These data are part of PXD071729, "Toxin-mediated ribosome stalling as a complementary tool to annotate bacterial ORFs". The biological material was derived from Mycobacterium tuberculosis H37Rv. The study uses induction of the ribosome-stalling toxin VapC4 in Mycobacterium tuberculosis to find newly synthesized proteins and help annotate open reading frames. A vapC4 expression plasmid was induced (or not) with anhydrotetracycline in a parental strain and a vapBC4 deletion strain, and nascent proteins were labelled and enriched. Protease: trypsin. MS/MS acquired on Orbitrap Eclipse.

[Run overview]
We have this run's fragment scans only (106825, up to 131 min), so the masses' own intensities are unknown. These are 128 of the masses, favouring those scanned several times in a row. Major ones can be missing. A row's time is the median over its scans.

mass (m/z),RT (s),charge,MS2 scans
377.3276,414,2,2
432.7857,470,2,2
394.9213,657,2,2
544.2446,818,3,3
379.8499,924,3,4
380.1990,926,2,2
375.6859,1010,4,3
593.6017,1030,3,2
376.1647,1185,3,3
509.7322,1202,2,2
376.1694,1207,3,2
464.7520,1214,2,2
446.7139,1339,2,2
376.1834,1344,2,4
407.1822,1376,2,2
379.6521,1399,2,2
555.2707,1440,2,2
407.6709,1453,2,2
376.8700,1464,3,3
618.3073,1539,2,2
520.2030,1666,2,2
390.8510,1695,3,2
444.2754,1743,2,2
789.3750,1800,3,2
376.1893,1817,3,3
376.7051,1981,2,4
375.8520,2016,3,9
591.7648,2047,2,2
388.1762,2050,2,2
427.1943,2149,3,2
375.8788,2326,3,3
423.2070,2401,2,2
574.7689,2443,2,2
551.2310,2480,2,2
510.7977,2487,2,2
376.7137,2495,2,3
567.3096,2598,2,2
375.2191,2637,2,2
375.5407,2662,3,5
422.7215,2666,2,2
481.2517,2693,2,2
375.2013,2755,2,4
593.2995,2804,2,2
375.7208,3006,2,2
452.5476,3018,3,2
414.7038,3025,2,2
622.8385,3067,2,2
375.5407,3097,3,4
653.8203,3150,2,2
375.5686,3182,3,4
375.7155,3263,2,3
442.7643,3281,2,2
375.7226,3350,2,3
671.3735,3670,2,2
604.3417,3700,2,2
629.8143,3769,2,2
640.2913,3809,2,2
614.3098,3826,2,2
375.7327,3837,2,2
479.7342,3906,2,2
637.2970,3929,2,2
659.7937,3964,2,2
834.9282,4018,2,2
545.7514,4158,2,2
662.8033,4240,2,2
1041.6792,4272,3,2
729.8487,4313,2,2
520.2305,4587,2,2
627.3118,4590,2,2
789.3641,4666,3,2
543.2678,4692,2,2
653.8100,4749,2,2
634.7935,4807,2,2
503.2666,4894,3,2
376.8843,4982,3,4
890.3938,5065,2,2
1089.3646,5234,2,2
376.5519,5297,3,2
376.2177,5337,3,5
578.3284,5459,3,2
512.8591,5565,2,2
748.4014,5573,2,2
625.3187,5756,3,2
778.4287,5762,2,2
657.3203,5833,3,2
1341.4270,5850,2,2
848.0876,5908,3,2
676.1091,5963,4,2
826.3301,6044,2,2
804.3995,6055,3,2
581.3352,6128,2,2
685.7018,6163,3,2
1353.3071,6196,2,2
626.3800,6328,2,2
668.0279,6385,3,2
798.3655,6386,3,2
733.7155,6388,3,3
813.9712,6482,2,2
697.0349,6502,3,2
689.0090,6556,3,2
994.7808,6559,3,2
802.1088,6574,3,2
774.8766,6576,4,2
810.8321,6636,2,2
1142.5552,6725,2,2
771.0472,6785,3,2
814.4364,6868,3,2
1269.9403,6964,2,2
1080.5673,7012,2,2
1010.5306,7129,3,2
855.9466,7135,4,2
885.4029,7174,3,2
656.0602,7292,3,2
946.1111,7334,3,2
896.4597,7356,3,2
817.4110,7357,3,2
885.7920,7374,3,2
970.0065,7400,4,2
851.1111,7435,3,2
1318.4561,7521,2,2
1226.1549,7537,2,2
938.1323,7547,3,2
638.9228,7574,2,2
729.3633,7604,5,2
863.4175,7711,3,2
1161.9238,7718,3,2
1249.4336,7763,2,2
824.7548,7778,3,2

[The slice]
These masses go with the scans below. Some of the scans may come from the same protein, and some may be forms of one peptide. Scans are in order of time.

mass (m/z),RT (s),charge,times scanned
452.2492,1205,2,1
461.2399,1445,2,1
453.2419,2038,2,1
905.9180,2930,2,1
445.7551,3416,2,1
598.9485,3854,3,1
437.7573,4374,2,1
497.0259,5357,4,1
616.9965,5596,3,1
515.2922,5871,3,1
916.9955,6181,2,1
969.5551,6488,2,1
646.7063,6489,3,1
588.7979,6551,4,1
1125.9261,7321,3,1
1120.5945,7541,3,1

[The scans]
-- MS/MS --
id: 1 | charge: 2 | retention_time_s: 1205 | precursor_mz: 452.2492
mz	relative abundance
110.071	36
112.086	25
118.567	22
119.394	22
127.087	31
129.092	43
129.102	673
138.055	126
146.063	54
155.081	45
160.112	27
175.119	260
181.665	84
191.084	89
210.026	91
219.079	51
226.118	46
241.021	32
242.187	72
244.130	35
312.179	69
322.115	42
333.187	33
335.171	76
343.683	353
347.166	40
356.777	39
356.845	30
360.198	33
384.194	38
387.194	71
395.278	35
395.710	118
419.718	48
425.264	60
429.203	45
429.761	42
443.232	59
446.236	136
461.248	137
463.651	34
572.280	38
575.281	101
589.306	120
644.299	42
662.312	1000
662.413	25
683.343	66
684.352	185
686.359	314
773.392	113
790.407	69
Marked peaks: {"y(1) +R": 175.119, "y(3) +GD": 347.166, "y(4) +V": 446.236, "y(5) +E": 575.281, "y(6) +S": 662.312, "y(7) +K": 790.407, "y(7)(2+)": 395.710, "b(2) +LK": 242.187, "y(4)-NH3": 429.203, "y(6)-H2O": 644.299, "y(7)-NH3": 773.392, "y(7)-NH3(2+)": 387.194, "imm. R-NH3": 112.086}
Leading candidate: LKSEVGDR 0.99
From: Inosine-5'-monophosphate dehydrogenase (guaB, P9WKI7)
Probably co-isolated: MSPQQASR (2+), giving b(2) 219.079, y(3) 333.187, y(4) 461.248, y(5) 589.306, y(6) 686.359

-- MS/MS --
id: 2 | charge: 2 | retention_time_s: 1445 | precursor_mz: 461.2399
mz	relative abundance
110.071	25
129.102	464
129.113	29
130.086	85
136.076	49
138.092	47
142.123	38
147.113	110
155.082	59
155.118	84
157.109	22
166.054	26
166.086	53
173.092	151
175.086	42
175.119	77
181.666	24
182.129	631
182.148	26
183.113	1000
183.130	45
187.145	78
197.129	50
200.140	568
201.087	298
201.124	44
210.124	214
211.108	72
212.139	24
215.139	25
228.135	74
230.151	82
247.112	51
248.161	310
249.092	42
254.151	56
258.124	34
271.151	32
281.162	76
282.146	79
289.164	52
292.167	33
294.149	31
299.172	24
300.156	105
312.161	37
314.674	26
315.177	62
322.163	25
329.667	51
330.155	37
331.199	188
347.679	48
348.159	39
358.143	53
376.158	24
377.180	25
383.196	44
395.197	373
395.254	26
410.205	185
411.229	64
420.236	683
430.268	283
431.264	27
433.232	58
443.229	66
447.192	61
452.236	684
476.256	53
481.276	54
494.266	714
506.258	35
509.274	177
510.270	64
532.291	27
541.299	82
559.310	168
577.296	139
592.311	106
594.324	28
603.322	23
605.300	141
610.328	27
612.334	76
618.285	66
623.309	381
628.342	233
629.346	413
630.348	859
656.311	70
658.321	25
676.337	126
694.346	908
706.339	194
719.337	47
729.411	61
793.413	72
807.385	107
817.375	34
Marked peaks: {"y(1) +K": 147.113, "y(2) +T": 248.161, "y(3) +M[Oxidation]": 395.197, "y(4) +V": 494.266, "y(5) +E": 623.309, "y(5)(2+)": 312.161, "y(6) +A": 694.346, "y(6)(2+)": 347.679, "y(7) +V": 793.413, "b(2) +QV": 228.135, "b(3) +A": 299.172, "y(1)-H2O": 129.102, "y(1)-NH3": 130.086, "y(2)-H2O": 230.151, "y(3)-CH4SO": 331.199, "y(4)-CH4SO": 430.268, "y(4)-H2O": 476.256, "y(5)-CH4SO": 559.310, "y(5)-H2O": 605.300, "y(6)-CH4SO": 630.348, "y(6)-H2O": 676.337, "y(7)-CH4SO": 729.411, "b(2)-H2O": 210.124, "b(2)-NH3": 211.108, "b(3)-H2O": 281.162, "b(3)-NH3": 282.146, "b(4)-H2O": 410.205, "b(5)-H2O": 509.274, "b(6)-H2O": 656.311, "a(2)": 200.140, "precursor-H2O(2+)": 452.236, "int. VAE": 300.156, "int. VM[Oxidation]T": 348.159, "int. EVM[Oxidation]-H2O": 358.143, "int. EVM[Oxidation]": 376.158, "int. AEVM[Oxidation]": 447.192}
Leading candidate: QVAEVM[Oxidation]TK 0.99
From: Inosine-5'-monophosphate dehydrogenase (guaB, P9WKI7)
Probably co-isolated: LTEAETTR (2+), giving y(1) 175.119, b(2) 215.139, y(4) 506.258, y(5) 577.296, y(6) 706.339, y(7) 807.385

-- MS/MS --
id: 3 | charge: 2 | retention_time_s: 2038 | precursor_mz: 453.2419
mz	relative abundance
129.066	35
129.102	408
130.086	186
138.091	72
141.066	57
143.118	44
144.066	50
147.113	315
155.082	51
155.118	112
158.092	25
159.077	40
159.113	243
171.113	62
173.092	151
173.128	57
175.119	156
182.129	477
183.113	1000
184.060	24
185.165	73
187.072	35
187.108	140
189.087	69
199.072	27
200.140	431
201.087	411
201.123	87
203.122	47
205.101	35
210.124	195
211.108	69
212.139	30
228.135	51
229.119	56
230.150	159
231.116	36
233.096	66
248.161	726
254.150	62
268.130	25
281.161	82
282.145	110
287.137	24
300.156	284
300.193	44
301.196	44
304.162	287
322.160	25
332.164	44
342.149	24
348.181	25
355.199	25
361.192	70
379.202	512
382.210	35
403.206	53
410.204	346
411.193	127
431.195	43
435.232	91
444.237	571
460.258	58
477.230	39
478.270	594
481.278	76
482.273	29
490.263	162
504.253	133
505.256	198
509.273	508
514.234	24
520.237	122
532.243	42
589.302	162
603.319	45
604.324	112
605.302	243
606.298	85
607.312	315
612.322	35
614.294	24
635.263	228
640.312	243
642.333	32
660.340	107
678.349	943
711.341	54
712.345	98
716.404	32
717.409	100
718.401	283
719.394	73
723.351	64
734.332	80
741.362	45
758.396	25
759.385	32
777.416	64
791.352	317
Relative to scan 2, this peptide measures about 16.00 Da lighter. The peaks in common include scan 2's b(2), y(1) and y(2). Shifted by that mass, divided by the ion's charge: that scan's y(3) to 379.202, y(4) to 478.270, y(5) to 607.312, y(5)(2+) to 304.162, y(6) to 678.349.
Marked peaks: {"y(1) +K": 147.113, "y(2) +T": 248.161, "y(3) +M": 379.202, "y(4) +V": 478.270, "y(5) +E": 607.312, "y(5)(2+)": 304.162, "y(6) +A": 678.349, "y(7) +V": 777.416, "b(2) +QV": 228.135, "y(1)-H2O": 129.102, "y(1)-NH3": 130.086, "y(2)-H2O": 230.150, "y(3)-H2O": 361.192, "y(4)-H2O": 460.258, "y(5)-H2O": 589.302, "y(6)-H2O": 660.340, "b(2)-H2O": 210.124, "b(2)-NH3": 211.108, "b(3)-H2O": 281.161, "b(3)-NH3": 282.145, "b(4)-H2O": 410.204, "b(5)-H2O": 509.273, "b(6)-H2O": 640.312, "b(7)-H2O": 741.362, "a(2)": 200.140, "precursor-H2O(2+)": 444.237, "int. VA-CO": 143.118, "int. VA": 171.113, "int. AE-CO": 173.092, "int. AE": 201.087, "int. EV-CO": 201.123, "int. VM-CO": 203.122, "int. MT-CO": 205.101, "int. EV": 229.119, "int. VM": 231.116, "int. MT": 233.096, "int. VAE": 300.156, "int. VMT": 332.164, "int. AEVM": 431.195}
Leading candidate: QVAEVMTK 0.99
From: Inosine-5'-monophosphate dehydrogenase (guaB, P9WKI7)
Probably co-isolated: SVLVTGGNR (2+), giving y(1) 175.119, b(2) 187.108, b(3) 300.193, y(4) 403.206, y(5) 504.253, y(6) 603.319, y(7) 716.404

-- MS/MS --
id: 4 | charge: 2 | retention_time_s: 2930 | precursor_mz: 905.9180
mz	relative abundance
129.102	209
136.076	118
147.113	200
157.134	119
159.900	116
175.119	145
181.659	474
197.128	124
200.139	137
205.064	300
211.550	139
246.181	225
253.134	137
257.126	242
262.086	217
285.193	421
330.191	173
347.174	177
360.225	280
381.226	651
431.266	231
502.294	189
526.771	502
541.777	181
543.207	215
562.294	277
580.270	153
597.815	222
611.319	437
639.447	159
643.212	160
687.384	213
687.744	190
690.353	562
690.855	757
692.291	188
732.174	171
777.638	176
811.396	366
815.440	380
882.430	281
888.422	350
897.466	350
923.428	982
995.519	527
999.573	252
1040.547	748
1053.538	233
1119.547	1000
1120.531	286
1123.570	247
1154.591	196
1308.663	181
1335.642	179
Marked peaks: {"y(1) +K": 147.113, "y(3) +PH": 381.226, "y(9)": 923.428, "y(11) +PV": 1119.547, "y(13) +TD": 1335.642, "b(2) +M[Oxidation]G": 205.064, "b(3) +G": 262.086, "b(7)": 692.291, "b(9) +PV": 888.422, "y(1)-H2O": 129.102, "int. PTGGDD": 543.207}
Leading candidate: M[Oxidation]GGLTTDPVPTGGDDPHK 0.90
From: Inosine-5'-monophosphate dehydrogenase (guaB, P9WKI7)

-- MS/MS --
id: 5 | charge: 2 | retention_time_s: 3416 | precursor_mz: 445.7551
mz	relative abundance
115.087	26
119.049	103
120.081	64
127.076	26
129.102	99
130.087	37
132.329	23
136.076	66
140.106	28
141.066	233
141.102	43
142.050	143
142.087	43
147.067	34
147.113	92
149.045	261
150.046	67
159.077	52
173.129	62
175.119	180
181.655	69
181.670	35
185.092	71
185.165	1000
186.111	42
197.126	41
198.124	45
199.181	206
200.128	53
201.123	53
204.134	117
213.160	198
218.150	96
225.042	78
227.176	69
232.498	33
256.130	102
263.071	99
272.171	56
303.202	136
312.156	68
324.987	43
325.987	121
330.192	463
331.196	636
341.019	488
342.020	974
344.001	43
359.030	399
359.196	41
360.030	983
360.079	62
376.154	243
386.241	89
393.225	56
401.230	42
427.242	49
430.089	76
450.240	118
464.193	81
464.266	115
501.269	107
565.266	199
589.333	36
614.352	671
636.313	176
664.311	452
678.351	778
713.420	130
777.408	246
Marked peaks: {"y(1) +K": 147.113, "y(2) +G": 204.134, "y(3) +V": 303.202, "y(4) +M[Oxidation]": 450.240, "y(5) +D": 565.266, "y(6) +L": 678.351, "b(2) +LV": 213.160, "y(1)-H2O": 129.102, "y(1)-NH3": 130.087, "y(4)-CH4SO": 386.241, "y(5)-CH4SO": 501.269, "y(6)-CH4SO": 614.352, "y(7)-CH4SO": 713.420, "a(2)": 185.165, "int. LDM[Oxidation]": 376.154}
Leading candidate: LVLDM[Oxidation]VGK 0.99
From: Inosine-5'-monophosphate dehydrogenase (guaB, P9WKI7)

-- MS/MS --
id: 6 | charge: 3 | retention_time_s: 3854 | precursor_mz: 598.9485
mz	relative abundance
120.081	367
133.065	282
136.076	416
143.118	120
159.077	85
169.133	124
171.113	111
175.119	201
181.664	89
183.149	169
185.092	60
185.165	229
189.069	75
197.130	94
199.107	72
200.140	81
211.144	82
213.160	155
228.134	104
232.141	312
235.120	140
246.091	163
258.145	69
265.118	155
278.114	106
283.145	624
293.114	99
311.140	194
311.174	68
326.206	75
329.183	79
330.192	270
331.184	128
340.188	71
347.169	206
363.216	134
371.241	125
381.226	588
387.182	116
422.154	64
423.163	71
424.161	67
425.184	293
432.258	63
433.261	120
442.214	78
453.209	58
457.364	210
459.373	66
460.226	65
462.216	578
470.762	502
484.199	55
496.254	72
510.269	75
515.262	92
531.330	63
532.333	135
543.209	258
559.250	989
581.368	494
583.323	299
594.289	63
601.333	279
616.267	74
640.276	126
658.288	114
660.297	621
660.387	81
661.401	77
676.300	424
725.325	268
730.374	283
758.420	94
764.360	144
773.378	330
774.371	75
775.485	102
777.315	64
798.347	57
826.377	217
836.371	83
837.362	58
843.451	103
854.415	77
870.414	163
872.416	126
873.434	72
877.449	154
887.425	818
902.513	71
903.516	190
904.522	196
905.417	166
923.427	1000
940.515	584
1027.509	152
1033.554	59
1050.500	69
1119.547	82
Relative to scan 4, the neutral mass is about 16.00 Da lighter. Shared peaks include scan 4's y(3), y(9) and y(11). Shifted by that mass: that scan's b(2) to 189.069, b(3) to 246.091, b(7) to 676.300, b(9) to 872.416.
Marked peaks: {"y(3) +PHK": 381.226, "y(4) +D": 496.254, "y(7) +GGD": 725.325, "y(8) +T": 826.377, "y(9) +P": 923.427, "y(9)(2+)": 462.216, "y(11) +PV": 1119.547, "b(2) +MG": 189.069, "b(3) +G": 246.091, "b(5) +LT": 460.226, "b(7) +TD": 676.300, "b(9) +PV": 872.416, "y(3)-H2O": 363.216, "y(9)-H2O": 905.417, "y(9)-H2O(2+)": 453.209, "b(5)-H2O": 442.214, "b(7)-H2O": 658.288, "b(9)-H2O": 854.415, "int. GGL": 228.134, "int. GGLT": 329.183, "int. PTGGDD": 543.209}
Leading candidate: MGGLTTDPVPTGGDDPHK 0.99
From: Inosine-5'-monophosphate dehydrogenase (guaB, P9WKI7)
Probably co-isolated: FYNLTPDDGR (2+), giving y(1) 175.119, y(2) 232.141, b(2) 311.140, y(3) 347.169, b(3) 425.184, y(5) 559.250, y(6) 660.297, y(7) 773.378, y(8) 887.425

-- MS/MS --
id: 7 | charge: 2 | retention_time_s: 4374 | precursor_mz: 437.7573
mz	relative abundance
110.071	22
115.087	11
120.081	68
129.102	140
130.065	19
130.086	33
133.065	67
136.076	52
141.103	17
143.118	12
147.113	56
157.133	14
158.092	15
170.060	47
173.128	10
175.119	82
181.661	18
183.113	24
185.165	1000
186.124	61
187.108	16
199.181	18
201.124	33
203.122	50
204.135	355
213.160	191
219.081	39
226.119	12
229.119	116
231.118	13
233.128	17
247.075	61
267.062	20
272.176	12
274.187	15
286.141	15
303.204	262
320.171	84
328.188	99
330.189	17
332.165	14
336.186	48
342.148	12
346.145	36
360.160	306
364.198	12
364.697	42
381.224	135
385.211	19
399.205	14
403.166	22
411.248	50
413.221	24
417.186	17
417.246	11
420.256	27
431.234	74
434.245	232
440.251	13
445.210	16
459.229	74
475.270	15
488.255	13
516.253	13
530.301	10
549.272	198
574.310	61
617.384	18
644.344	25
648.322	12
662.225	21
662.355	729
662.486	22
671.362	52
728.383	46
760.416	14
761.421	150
Relative to scan 5, this peptide measures about 16.00 Da lighter. Recurring here: that scan's b(2), y(1), y(2) and y(3). Shifted by that mass: scan 5's y(4) to 434.245, y(5) to 549.272, y(6) to 662.355.
Marked peaks: {"y(1) +K": 147.113, "y(2) +G": 204.135, "y(3) +V": 303.204, "y(4) +M": 434.245, "y(5) +D": 549.272, "y(6) +L": 662.355, "y(7) +V": 761.421, "b(2) +LV": 213.160, "y(1)-H2O": 129.102, "y(1)-NH3": 130.086, "y(2)-H2O": 186.124, "y(2)-NH3": 187.108, "y(6)-H2O": 644.344, "a(2)": 185.165, "int. LD-CO": 201.124, "int. MV-CO": 203.122, "int. DM-CO": 219.081, "int. LD": 229.119, "int. MV": 231.118, "int. DM": 247.075, "int. VLD": 328.188, "int. DMV": 346.145, "int. LDM": 360.160, "int. DMVG": 403.166, "int. VLDM": 459.229}
Leading candidate: LVLDMVGK 0.99
From: Inosine-5'-monophosphate dehydrogenase (guaB, P9WKI7)
Probably co-isolated: FGPYHVR (2+), giving y(1) 175.119, y(2) 274.187, y(3) 411.248, y(4) 574.310, y(5) 671.362, y(6) 728.383

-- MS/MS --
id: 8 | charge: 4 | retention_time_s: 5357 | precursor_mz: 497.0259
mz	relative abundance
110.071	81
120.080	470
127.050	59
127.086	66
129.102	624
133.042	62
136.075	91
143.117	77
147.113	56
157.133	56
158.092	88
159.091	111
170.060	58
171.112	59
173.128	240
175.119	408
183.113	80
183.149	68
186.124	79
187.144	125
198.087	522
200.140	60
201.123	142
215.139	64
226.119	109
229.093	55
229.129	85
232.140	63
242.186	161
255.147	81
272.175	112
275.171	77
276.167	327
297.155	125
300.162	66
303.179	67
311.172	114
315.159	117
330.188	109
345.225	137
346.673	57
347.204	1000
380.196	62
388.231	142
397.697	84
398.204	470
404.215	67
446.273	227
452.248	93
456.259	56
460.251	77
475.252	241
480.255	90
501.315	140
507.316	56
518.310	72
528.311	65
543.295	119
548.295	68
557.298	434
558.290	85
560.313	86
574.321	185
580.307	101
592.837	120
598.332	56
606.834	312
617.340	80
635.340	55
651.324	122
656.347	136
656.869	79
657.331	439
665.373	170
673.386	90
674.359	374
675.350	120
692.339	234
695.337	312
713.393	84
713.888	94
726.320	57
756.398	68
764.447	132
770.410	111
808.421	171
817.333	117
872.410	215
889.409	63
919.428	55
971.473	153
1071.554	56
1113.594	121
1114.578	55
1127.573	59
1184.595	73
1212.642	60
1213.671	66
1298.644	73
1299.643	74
Marked peaks: {"y(1) +R": 175.119, "y(2) +T": 276.167, "y(3) +A": 347.204, "y(4) +V": 446.273, "y(5) +N": 560.313, "y(6) +G": 617.340, "y(7) +G": 674.359, "b(2) +LK": 242.186, "b(10)": 1113.594, "b(10)(2+)": 557.298, "b(11)(2+) +V": 606.834, "b(14)(2+) +VGG": 713.393, "b(15)(2+) +N": 770.410, "y(1)-NH3": 158.092, "y(5)-NH3": 543.295, "y(7)-H2O": 656.347, "y(7)-NH3": 657.331, "y(8)-NH3": 756.398, "b(10)-H2O(2+)": 548.295, "int. GGN": 229.093, "b(14)(2+) isotope": 713.888}
Leading candidate: LKSEVGDRVEVVGGNVATR 0.99
From: Inosine-5'-monophosphate dehydrogenase (guaB, P9WKI7)

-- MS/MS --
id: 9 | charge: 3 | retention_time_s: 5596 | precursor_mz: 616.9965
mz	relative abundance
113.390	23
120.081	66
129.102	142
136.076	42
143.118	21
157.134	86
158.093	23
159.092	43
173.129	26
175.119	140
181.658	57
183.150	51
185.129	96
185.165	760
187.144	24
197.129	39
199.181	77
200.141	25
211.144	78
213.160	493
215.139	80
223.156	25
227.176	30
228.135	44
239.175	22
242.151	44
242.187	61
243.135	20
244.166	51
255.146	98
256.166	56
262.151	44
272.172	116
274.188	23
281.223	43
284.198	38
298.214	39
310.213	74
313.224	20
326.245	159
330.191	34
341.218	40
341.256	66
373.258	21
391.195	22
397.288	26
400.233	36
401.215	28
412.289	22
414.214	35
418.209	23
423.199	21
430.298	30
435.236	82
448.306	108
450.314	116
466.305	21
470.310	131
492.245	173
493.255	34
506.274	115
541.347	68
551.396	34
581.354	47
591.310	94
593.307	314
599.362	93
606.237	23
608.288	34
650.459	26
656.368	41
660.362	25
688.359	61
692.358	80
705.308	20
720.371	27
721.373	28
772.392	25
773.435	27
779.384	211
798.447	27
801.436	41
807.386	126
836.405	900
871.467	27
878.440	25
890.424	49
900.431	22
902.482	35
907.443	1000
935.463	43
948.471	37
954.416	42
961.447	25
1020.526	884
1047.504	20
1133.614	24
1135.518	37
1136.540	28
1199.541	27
Marked peaks: {"y(1) +R": 175.119, "y(2) +S": 262.151, "y(3) +E": 391.195, "y(4) +T": 492.245, "y(5) +V": 591.310, "y(6) +T": 692.358, "y(7) +D": 807.386, "y(8) +M[Oxidation]": 954.416, "b(2) +LK": 242.187, "b(3) +V": 341.256, "b(5) +PL": 551.396, "b(6) +V": 650.459, "y(1)-NH3": 158.093, "y(8)-CH4SO": 890.424, "y(11)-CH4SO": 1135.518, "b(4)-NH3(2+)": 211.144}
Leading candidate: LKVPLVSSAM[Oxidation]DTVTESR 0.90
From: Inosine-5'-monophosphate dehydrogenase (guaB, P9WKI7)
Probably co-isolated: VIIAGWSAYPR (2+), giving b(2) 213.160, y(2) 272.172, b(3) 326.245, y(3) 435.236, y(4) 506.274, y(5) 593.307, y(6) 779.384, b(8) 798.447, y(7) 836.405, y(8) 907.443, y(9) 1020.526, y(10) 1133.614

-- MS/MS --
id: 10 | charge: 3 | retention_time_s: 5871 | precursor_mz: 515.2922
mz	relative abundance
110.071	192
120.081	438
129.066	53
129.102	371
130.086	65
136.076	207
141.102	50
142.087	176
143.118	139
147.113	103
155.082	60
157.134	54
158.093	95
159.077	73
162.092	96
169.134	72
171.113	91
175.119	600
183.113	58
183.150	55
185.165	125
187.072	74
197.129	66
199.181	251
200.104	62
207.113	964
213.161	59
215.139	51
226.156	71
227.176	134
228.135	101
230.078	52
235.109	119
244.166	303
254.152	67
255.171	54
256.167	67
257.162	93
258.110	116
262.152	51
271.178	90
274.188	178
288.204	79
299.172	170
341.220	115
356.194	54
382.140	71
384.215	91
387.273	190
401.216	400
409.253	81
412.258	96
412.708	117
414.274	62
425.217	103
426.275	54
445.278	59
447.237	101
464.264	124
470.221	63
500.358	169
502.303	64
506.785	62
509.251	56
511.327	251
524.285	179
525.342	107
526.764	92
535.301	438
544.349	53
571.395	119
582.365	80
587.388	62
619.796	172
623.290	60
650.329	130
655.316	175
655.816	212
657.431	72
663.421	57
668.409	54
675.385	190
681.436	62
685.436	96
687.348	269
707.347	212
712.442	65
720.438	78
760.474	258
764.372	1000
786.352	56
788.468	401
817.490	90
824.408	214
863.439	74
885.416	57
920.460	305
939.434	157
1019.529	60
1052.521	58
Marked peaks: {"y(1) +R": 175.119, "y(2) +V": 274.188, "y(3) +W[Trp->Kynurenin]": 464.264, "y(4) +A": 535.301, "y(5) +D": 650.329, "y(6) +G": 707.347, "y(7) +G": 764.372, "y(8) +V": 863.439, "y(9) +G": 920.460, "y(10) +V": 1019.529, "b(2) +LL": 227.176, "b(6)": 525.342, "b(8) +VG": 681.436, "y(1)-NH3": 158.093, "y(2)-NH3": 257.162, "y(3)-NH3": 447.237, "b(8)-H2O": 663.421, "a(2)": 199.181, "int. GAA": 200.104, "int. VGA": 228.135, "int. GGD": 230.078, "int. VGV": 256.167, "int. VGAA": 299.172, "int. LVGA": 341.220}
Leading candidate: LLVGAAVGVGGDAW[Trp->Kynurenin]VR 0.90
From: Inosine-5'-monophosphate dehydrogenase (guaB, P9WKI7)

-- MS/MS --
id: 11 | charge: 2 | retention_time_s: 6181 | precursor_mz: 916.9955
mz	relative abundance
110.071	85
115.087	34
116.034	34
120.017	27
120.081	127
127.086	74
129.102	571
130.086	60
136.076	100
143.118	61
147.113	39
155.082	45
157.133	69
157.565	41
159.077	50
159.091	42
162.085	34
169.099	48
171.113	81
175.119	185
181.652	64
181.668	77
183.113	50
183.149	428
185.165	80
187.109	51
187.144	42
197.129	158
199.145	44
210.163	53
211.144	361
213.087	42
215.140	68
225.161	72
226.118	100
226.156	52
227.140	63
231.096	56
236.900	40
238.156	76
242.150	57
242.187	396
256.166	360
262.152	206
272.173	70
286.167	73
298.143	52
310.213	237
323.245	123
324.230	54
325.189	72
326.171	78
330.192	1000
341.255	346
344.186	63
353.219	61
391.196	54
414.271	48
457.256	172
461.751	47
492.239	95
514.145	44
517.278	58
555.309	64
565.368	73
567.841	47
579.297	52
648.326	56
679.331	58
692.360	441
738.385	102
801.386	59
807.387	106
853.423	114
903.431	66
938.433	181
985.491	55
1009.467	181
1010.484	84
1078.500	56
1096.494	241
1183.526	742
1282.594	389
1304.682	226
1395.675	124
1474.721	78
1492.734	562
Against scan 9, this peptide measures about 15.99 Da lighter. Recurring here: scan 9's b(2), b(3), y(1), y(2), y(3), y(4), y(6) and y(7). Shifted by that mass: that scan's y(8) to 938.433.
Marked peaks: {"y(1) +R": 175.119, "y(2) +S": 262.152, "y(3) +E": 391.196, "y(4) +T": 492.239, "y(6) +TV": 692.360, "y(7) +D": 807.387, "y(8) +M": 938.433, "y(9) +A": 1009.467, "y(10) +S": 1096.494, "y(11) +S": 1183.526, "y(12) +V": 1282.594, "y(13) +L": 1395.675, "y(14) +P": 1492.734, "b(2) +LK": 242.187, "b(3) +V": 341.255, "y(14)-H2O": 1474.721, "b(2)-NH3": 225.161, "b(3)-H2O": 323.245, "b(3)-NH3": 324.230, "int. VPL": 310.213}
Leading candidate: LKVPLVSSAMDTVTESR 0.99
From: Inosine-5'-monophosphate dehydrogenase (guaB, P9WKI7)

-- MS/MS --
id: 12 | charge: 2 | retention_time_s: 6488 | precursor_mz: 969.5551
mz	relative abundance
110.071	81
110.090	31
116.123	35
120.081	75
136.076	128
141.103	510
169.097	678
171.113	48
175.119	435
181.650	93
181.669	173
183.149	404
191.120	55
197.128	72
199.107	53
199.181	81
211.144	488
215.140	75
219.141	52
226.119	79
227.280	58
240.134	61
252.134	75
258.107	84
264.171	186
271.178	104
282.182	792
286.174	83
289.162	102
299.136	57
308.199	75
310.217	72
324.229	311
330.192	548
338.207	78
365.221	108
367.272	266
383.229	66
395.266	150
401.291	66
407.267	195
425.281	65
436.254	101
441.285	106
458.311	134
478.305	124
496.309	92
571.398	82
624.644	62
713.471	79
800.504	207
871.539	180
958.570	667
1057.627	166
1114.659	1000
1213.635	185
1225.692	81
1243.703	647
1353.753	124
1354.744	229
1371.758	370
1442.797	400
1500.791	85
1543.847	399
Marked peaks: {"y(1) +R": 175.119, "y(3) +LL": 401.291, "y(4) +G": 458.311, "y(5) +L": 571.398, "y(7) +AA": 713.471, "y(8) +S": 800.504, "y(9) +A": 871.539, "y(10) +S": 958.570, "y(11) +V": 1057.627, "y(12) +G": 1114.659, "y(13) +E": 1243.703, "y(14) +Q": 1371.758, "y(15) +A": 1442.797, "y(16) +T": 1543.847, "b(2) +AP": 169.097, "b(3) +L": 282.182, "b(4) +I": 395.266, "b(5) +T": 496.309, "y(2)-NH3": 271.178, "y(4)-NH3": 441.285, "y(13)-H2O": 1225.692, "y(14)-H2O": 1353.753, "y(14)-NH3": 1354.744, "b(3)-H2O": 264.171, "b(5)-H2O": 478.305, "a(2)": 141.103, "a(4)": 367.272, "int. LG": 171.113, "int. PL-CO": 183.149, "int. IT-H2O": 197.128, "int. PL": 211.144, "int. IT": 215.140, "int. QE": 258.107, "int. ITA": 286.174, "int. PLI": 324.229}
Leading candidate: APLITAQEGVSASAALGLLR 0.99
From: Inosine-5'-monophosphate dehydrogenase (guaB, P9WKI7)

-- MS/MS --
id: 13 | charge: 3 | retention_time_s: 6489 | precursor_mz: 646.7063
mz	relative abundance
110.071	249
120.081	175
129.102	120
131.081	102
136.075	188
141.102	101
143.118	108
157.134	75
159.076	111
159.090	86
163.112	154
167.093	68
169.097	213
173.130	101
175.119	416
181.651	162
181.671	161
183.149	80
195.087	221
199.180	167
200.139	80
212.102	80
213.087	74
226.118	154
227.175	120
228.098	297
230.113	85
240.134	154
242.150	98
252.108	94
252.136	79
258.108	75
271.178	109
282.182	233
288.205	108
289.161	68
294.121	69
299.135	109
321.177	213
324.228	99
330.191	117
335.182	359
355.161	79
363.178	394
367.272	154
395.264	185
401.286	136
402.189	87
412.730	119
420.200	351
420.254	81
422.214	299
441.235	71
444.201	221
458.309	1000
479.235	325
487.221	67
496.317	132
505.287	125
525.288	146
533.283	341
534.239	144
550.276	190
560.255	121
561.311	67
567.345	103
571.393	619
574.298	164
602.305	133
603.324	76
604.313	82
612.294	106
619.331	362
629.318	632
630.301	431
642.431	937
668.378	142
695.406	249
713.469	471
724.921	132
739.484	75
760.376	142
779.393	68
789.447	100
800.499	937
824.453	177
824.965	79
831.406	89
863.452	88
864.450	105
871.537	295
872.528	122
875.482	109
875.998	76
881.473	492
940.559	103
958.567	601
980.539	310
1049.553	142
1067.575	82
The same neutral mass as scan 12, in a different charge state and at about the same time. The peaks in common include that scan's y(1), y(3), y(4), y(5), y(7), y(8), y(9) and y(10).
Marked peaks: {"y(1) +R": 175.119, "y(2) +L": 288.205, "y(3) +L": 401.286, "y(4) +G": 458.309, "y(5) +L": 571.393, "y(6) +A": 642.431, "y(7) +A": 713.469, "y(8) +S": 800.499, "y(9) +A": 871.537, "y(10) +S": 958.567, "b(2) +AP": 169.097, "b(3) +L": 282.182, "b(4) +I": 395.264, "b(5) +T": 496.317, "b(6) +A": 567.345, "b(7) +Q": 695.406, "b(8) +E": 824.453, "b(9) +G": 881.473, "b(10) +V": 980.539, "b(11) +S": 1067.575, "y(2)-NH3": 271.178, "y(10)-H2O": 940.559, "b(9)-H2O": 863.452, "b(9)-NH3": 864.450, "b(11)-H2O": 1049.553, "a(2)": 141.102, "a(4)": 367.272, "int. SA-CO": 131.081, "int. SA": 159.076, "int. LI-CO": 199.180, "int. ASA-H2O": 212.102, "int. LI": 227.175, "int. ASA": 230.113, "int. ALG": 242.150, "int. QE": 258.108, "int. PLI": 324.228}
Leading candidate: APLITAQEGVSASAALGLLR 0.99
From: Inosine-5'-monophosphate dehydrogenase (guaB, P9WKI7)

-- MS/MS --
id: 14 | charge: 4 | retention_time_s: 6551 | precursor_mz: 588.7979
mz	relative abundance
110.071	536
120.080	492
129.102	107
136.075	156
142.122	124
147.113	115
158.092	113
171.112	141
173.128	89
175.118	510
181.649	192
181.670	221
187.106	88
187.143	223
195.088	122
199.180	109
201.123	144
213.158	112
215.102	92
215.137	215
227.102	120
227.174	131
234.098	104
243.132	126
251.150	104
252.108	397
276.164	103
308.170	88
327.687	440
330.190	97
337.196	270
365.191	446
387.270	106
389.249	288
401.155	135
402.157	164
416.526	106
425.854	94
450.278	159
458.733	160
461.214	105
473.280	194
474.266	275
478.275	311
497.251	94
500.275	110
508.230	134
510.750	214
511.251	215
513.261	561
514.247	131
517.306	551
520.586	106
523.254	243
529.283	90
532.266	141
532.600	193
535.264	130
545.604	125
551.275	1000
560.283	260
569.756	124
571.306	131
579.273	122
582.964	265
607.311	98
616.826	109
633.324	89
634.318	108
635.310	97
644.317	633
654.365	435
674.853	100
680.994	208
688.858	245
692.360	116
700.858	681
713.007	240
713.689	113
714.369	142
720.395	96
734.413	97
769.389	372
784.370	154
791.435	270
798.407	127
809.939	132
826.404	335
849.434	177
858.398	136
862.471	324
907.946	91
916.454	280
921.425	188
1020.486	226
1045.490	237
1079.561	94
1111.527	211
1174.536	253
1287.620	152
Marked peaks: {"y(1) +R": 175.118, "y(4) +GIE": 474.266, "y(6) +FL": 734.413, "y(7) +G": 791.435, "y(8) +A": 862.471, "y(9)(2+) +H": 500.275, "y(14)(2+)": 784.370, "y(14)(3+)": 523.254, "y(18)(2+)": 1020.486, "y(19)(3+) +P": 713.007, "b(2) +LT": 215.137, "y(1)-NH3": 158.092, "a(2)": 187.143, "imm. H": 110.071, "imm. F": 120.080}
Leading candidate: LTPPEVFHMNEGHAGFLGIER selected as M+1 0.90
From: Glycogen phosphorylase (glgP, P9WMW1)

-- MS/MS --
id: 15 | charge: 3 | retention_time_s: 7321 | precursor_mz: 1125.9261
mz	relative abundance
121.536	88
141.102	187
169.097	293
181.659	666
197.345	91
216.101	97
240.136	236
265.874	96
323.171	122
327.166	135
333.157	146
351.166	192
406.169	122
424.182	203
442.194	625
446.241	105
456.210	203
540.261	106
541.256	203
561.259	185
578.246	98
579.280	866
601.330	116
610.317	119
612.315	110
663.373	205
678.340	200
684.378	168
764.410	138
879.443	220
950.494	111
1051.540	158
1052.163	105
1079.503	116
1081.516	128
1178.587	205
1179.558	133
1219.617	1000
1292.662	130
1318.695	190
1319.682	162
Marked peaks: {"y(6)": 663.373, "y(7) +T": 764.410, "y(8) +D": 879.443, "y(9) +A": 950.494, "y(10) +T": 1051.540, "y(12) +PA": 1219.617, "y(12)(2+)": 610.317, "y(13) +V": 1318.695, "b(6)": 601.330, "b(10)": 1079.503, "b(11) +V": 1178.587, "b(7)-H2O": 684.378, "int. PAA": 240.136, "int. PAAS": 327.166, "int. PAASD": 442.194, "int. PATAD": 456.210}
Leading candidate: VAM[Oxidation]LGLTFDDVLLLPAASDVVPATADTSSQLTK 0.90
From: Inosine-5'-monophosphate dehydrogenase (guaB, P9WKI7)

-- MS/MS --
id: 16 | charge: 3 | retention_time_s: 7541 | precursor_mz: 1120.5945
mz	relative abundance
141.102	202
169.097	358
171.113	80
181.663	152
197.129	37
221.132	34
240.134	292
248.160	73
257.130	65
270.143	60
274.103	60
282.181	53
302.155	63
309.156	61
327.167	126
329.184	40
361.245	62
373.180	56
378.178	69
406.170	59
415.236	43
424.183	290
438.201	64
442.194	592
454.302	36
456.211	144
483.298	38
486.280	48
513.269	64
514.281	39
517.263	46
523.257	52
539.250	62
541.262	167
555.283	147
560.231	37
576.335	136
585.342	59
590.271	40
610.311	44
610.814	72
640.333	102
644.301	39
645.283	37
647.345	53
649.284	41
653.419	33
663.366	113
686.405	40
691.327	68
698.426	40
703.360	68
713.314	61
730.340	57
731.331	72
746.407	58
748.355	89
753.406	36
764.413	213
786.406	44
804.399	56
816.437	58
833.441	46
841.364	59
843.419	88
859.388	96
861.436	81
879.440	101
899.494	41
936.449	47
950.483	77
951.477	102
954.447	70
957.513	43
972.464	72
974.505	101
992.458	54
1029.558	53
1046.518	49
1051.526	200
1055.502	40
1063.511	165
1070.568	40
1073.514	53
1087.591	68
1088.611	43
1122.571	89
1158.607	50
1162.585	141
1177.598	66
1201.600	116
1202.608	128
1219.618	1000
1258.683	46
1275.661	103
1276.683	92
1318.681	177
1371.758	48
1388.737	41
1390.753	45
Relative to scan 15, this peptide measures about 15.99 Da lighter. Recurring here: scan 15's y(6), y(7), y(8), y(9), y(10), y(12), y(12)(2+) and y(13). Shifted by that mass: that scan's b(6) to 585.342, b(10) to 1063.511, b(11) to 1162.585.
Marked peaks: {"y(2) +TK": 248.160, "y(3) +L": 361.245, "y(5) +SQ": 576.335, "y(6) +S": 663.366, "y(7) +T": 764.413, "y(8) +D": 879.440, "y(9) +A": 950.483, "y(10) +T": 1051.526, "y(11) +A": 1122.571, "y(12) +P": 1219.618, "y(12)(2+)": 610.311, "y(13) +V": 1318.681, "b(2) +VA": 171.113, "b(3) +M": 302.155, "b(4) +L": 415.236, "b(6) +GL": 585.342, "b(10)": 1063.511, "b(11) +V": 1162.585, "b(12) +L": 1275.661, "b(13) +L": 1388.737, "y(7)-H2O": 746.407, "y(8)-H2O": 861.436, "y(10)-H2O(2+)": 517.263, "y(12)-H2O": 1201.600, "int. PAA": 240.134, "int. PAT": 270.143, "int. ASD": 274.103, "int. LPA": 282.181, "int. PAAS": 327.167, "int. SQL": 329.184, "int. PAASD": 442.194, "int. PATAD": 456.211, "int. PAASDV": 541.262, "y(12)-H2O isotope": 1202.608}
Leading candidate: VAMLGLTFDDVLLLPAASDVVPATADTSSQLTK 0.99
From: Inosine-5'-monophosphate dehydrogenase (guaB, P9WKI7)

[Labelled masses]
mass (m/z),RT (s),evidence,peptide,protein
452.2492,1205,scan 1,LKSEVGDR,guaB
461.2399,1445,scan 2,QVAEVM[Oxidation]TK,guaB
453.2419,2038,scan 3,QVAEVMTK,guaB
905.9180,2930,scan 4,M[Oxidation]GGLTTDPVPTGGDDPHK,guaB
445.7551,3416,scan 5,LVLDM[Oxidation]VGK,guaB
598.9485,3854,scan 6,MGGLTTDPVPTGGDDPHK,guaB
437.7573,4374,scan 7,LVLDMVGK,guaB
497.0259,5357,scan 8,LKSEVGDRVEVVGGNVATR,guaB
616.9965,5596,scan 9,LKVPLVSSAM[Oxidation]DTVTESR,guaB
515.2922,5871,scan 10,LLVGAAVGVGGDAW[Trp->Kynurenin]VR,guaB
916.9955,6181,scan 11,LKVPLVSSAMDTVTESR,guaB
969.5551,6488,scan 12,APLITAQEGVSASAALGLLR,guaB
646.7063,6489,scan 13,APLITAQEGVSASAALGLLR,guaB
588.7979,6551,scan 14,LTPPEVFHMNEGHAGFLGIER selected as M+1,glgP
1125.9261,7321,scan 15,VAM[Oxidation]LGLTFDDVLLLPAASDVVPATADTSSQLTK,guaB
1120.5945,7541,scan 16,VAMLGLTFDDVLLLPAASDVVPATADTSSQLTK,guaB

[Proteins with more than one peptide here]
- Scans 1, 2, 3, 4, 5, 6, 7, 8, 9, 10, 11, 12, 13, 15 and 16: 9 peptides of Inosine-5'-monophosphate dehydrogenase (guaB, P9WKI7). These scans cover residues 22-72, 76-92, 184-211, 253-268 and 291-317 of its 529 residues.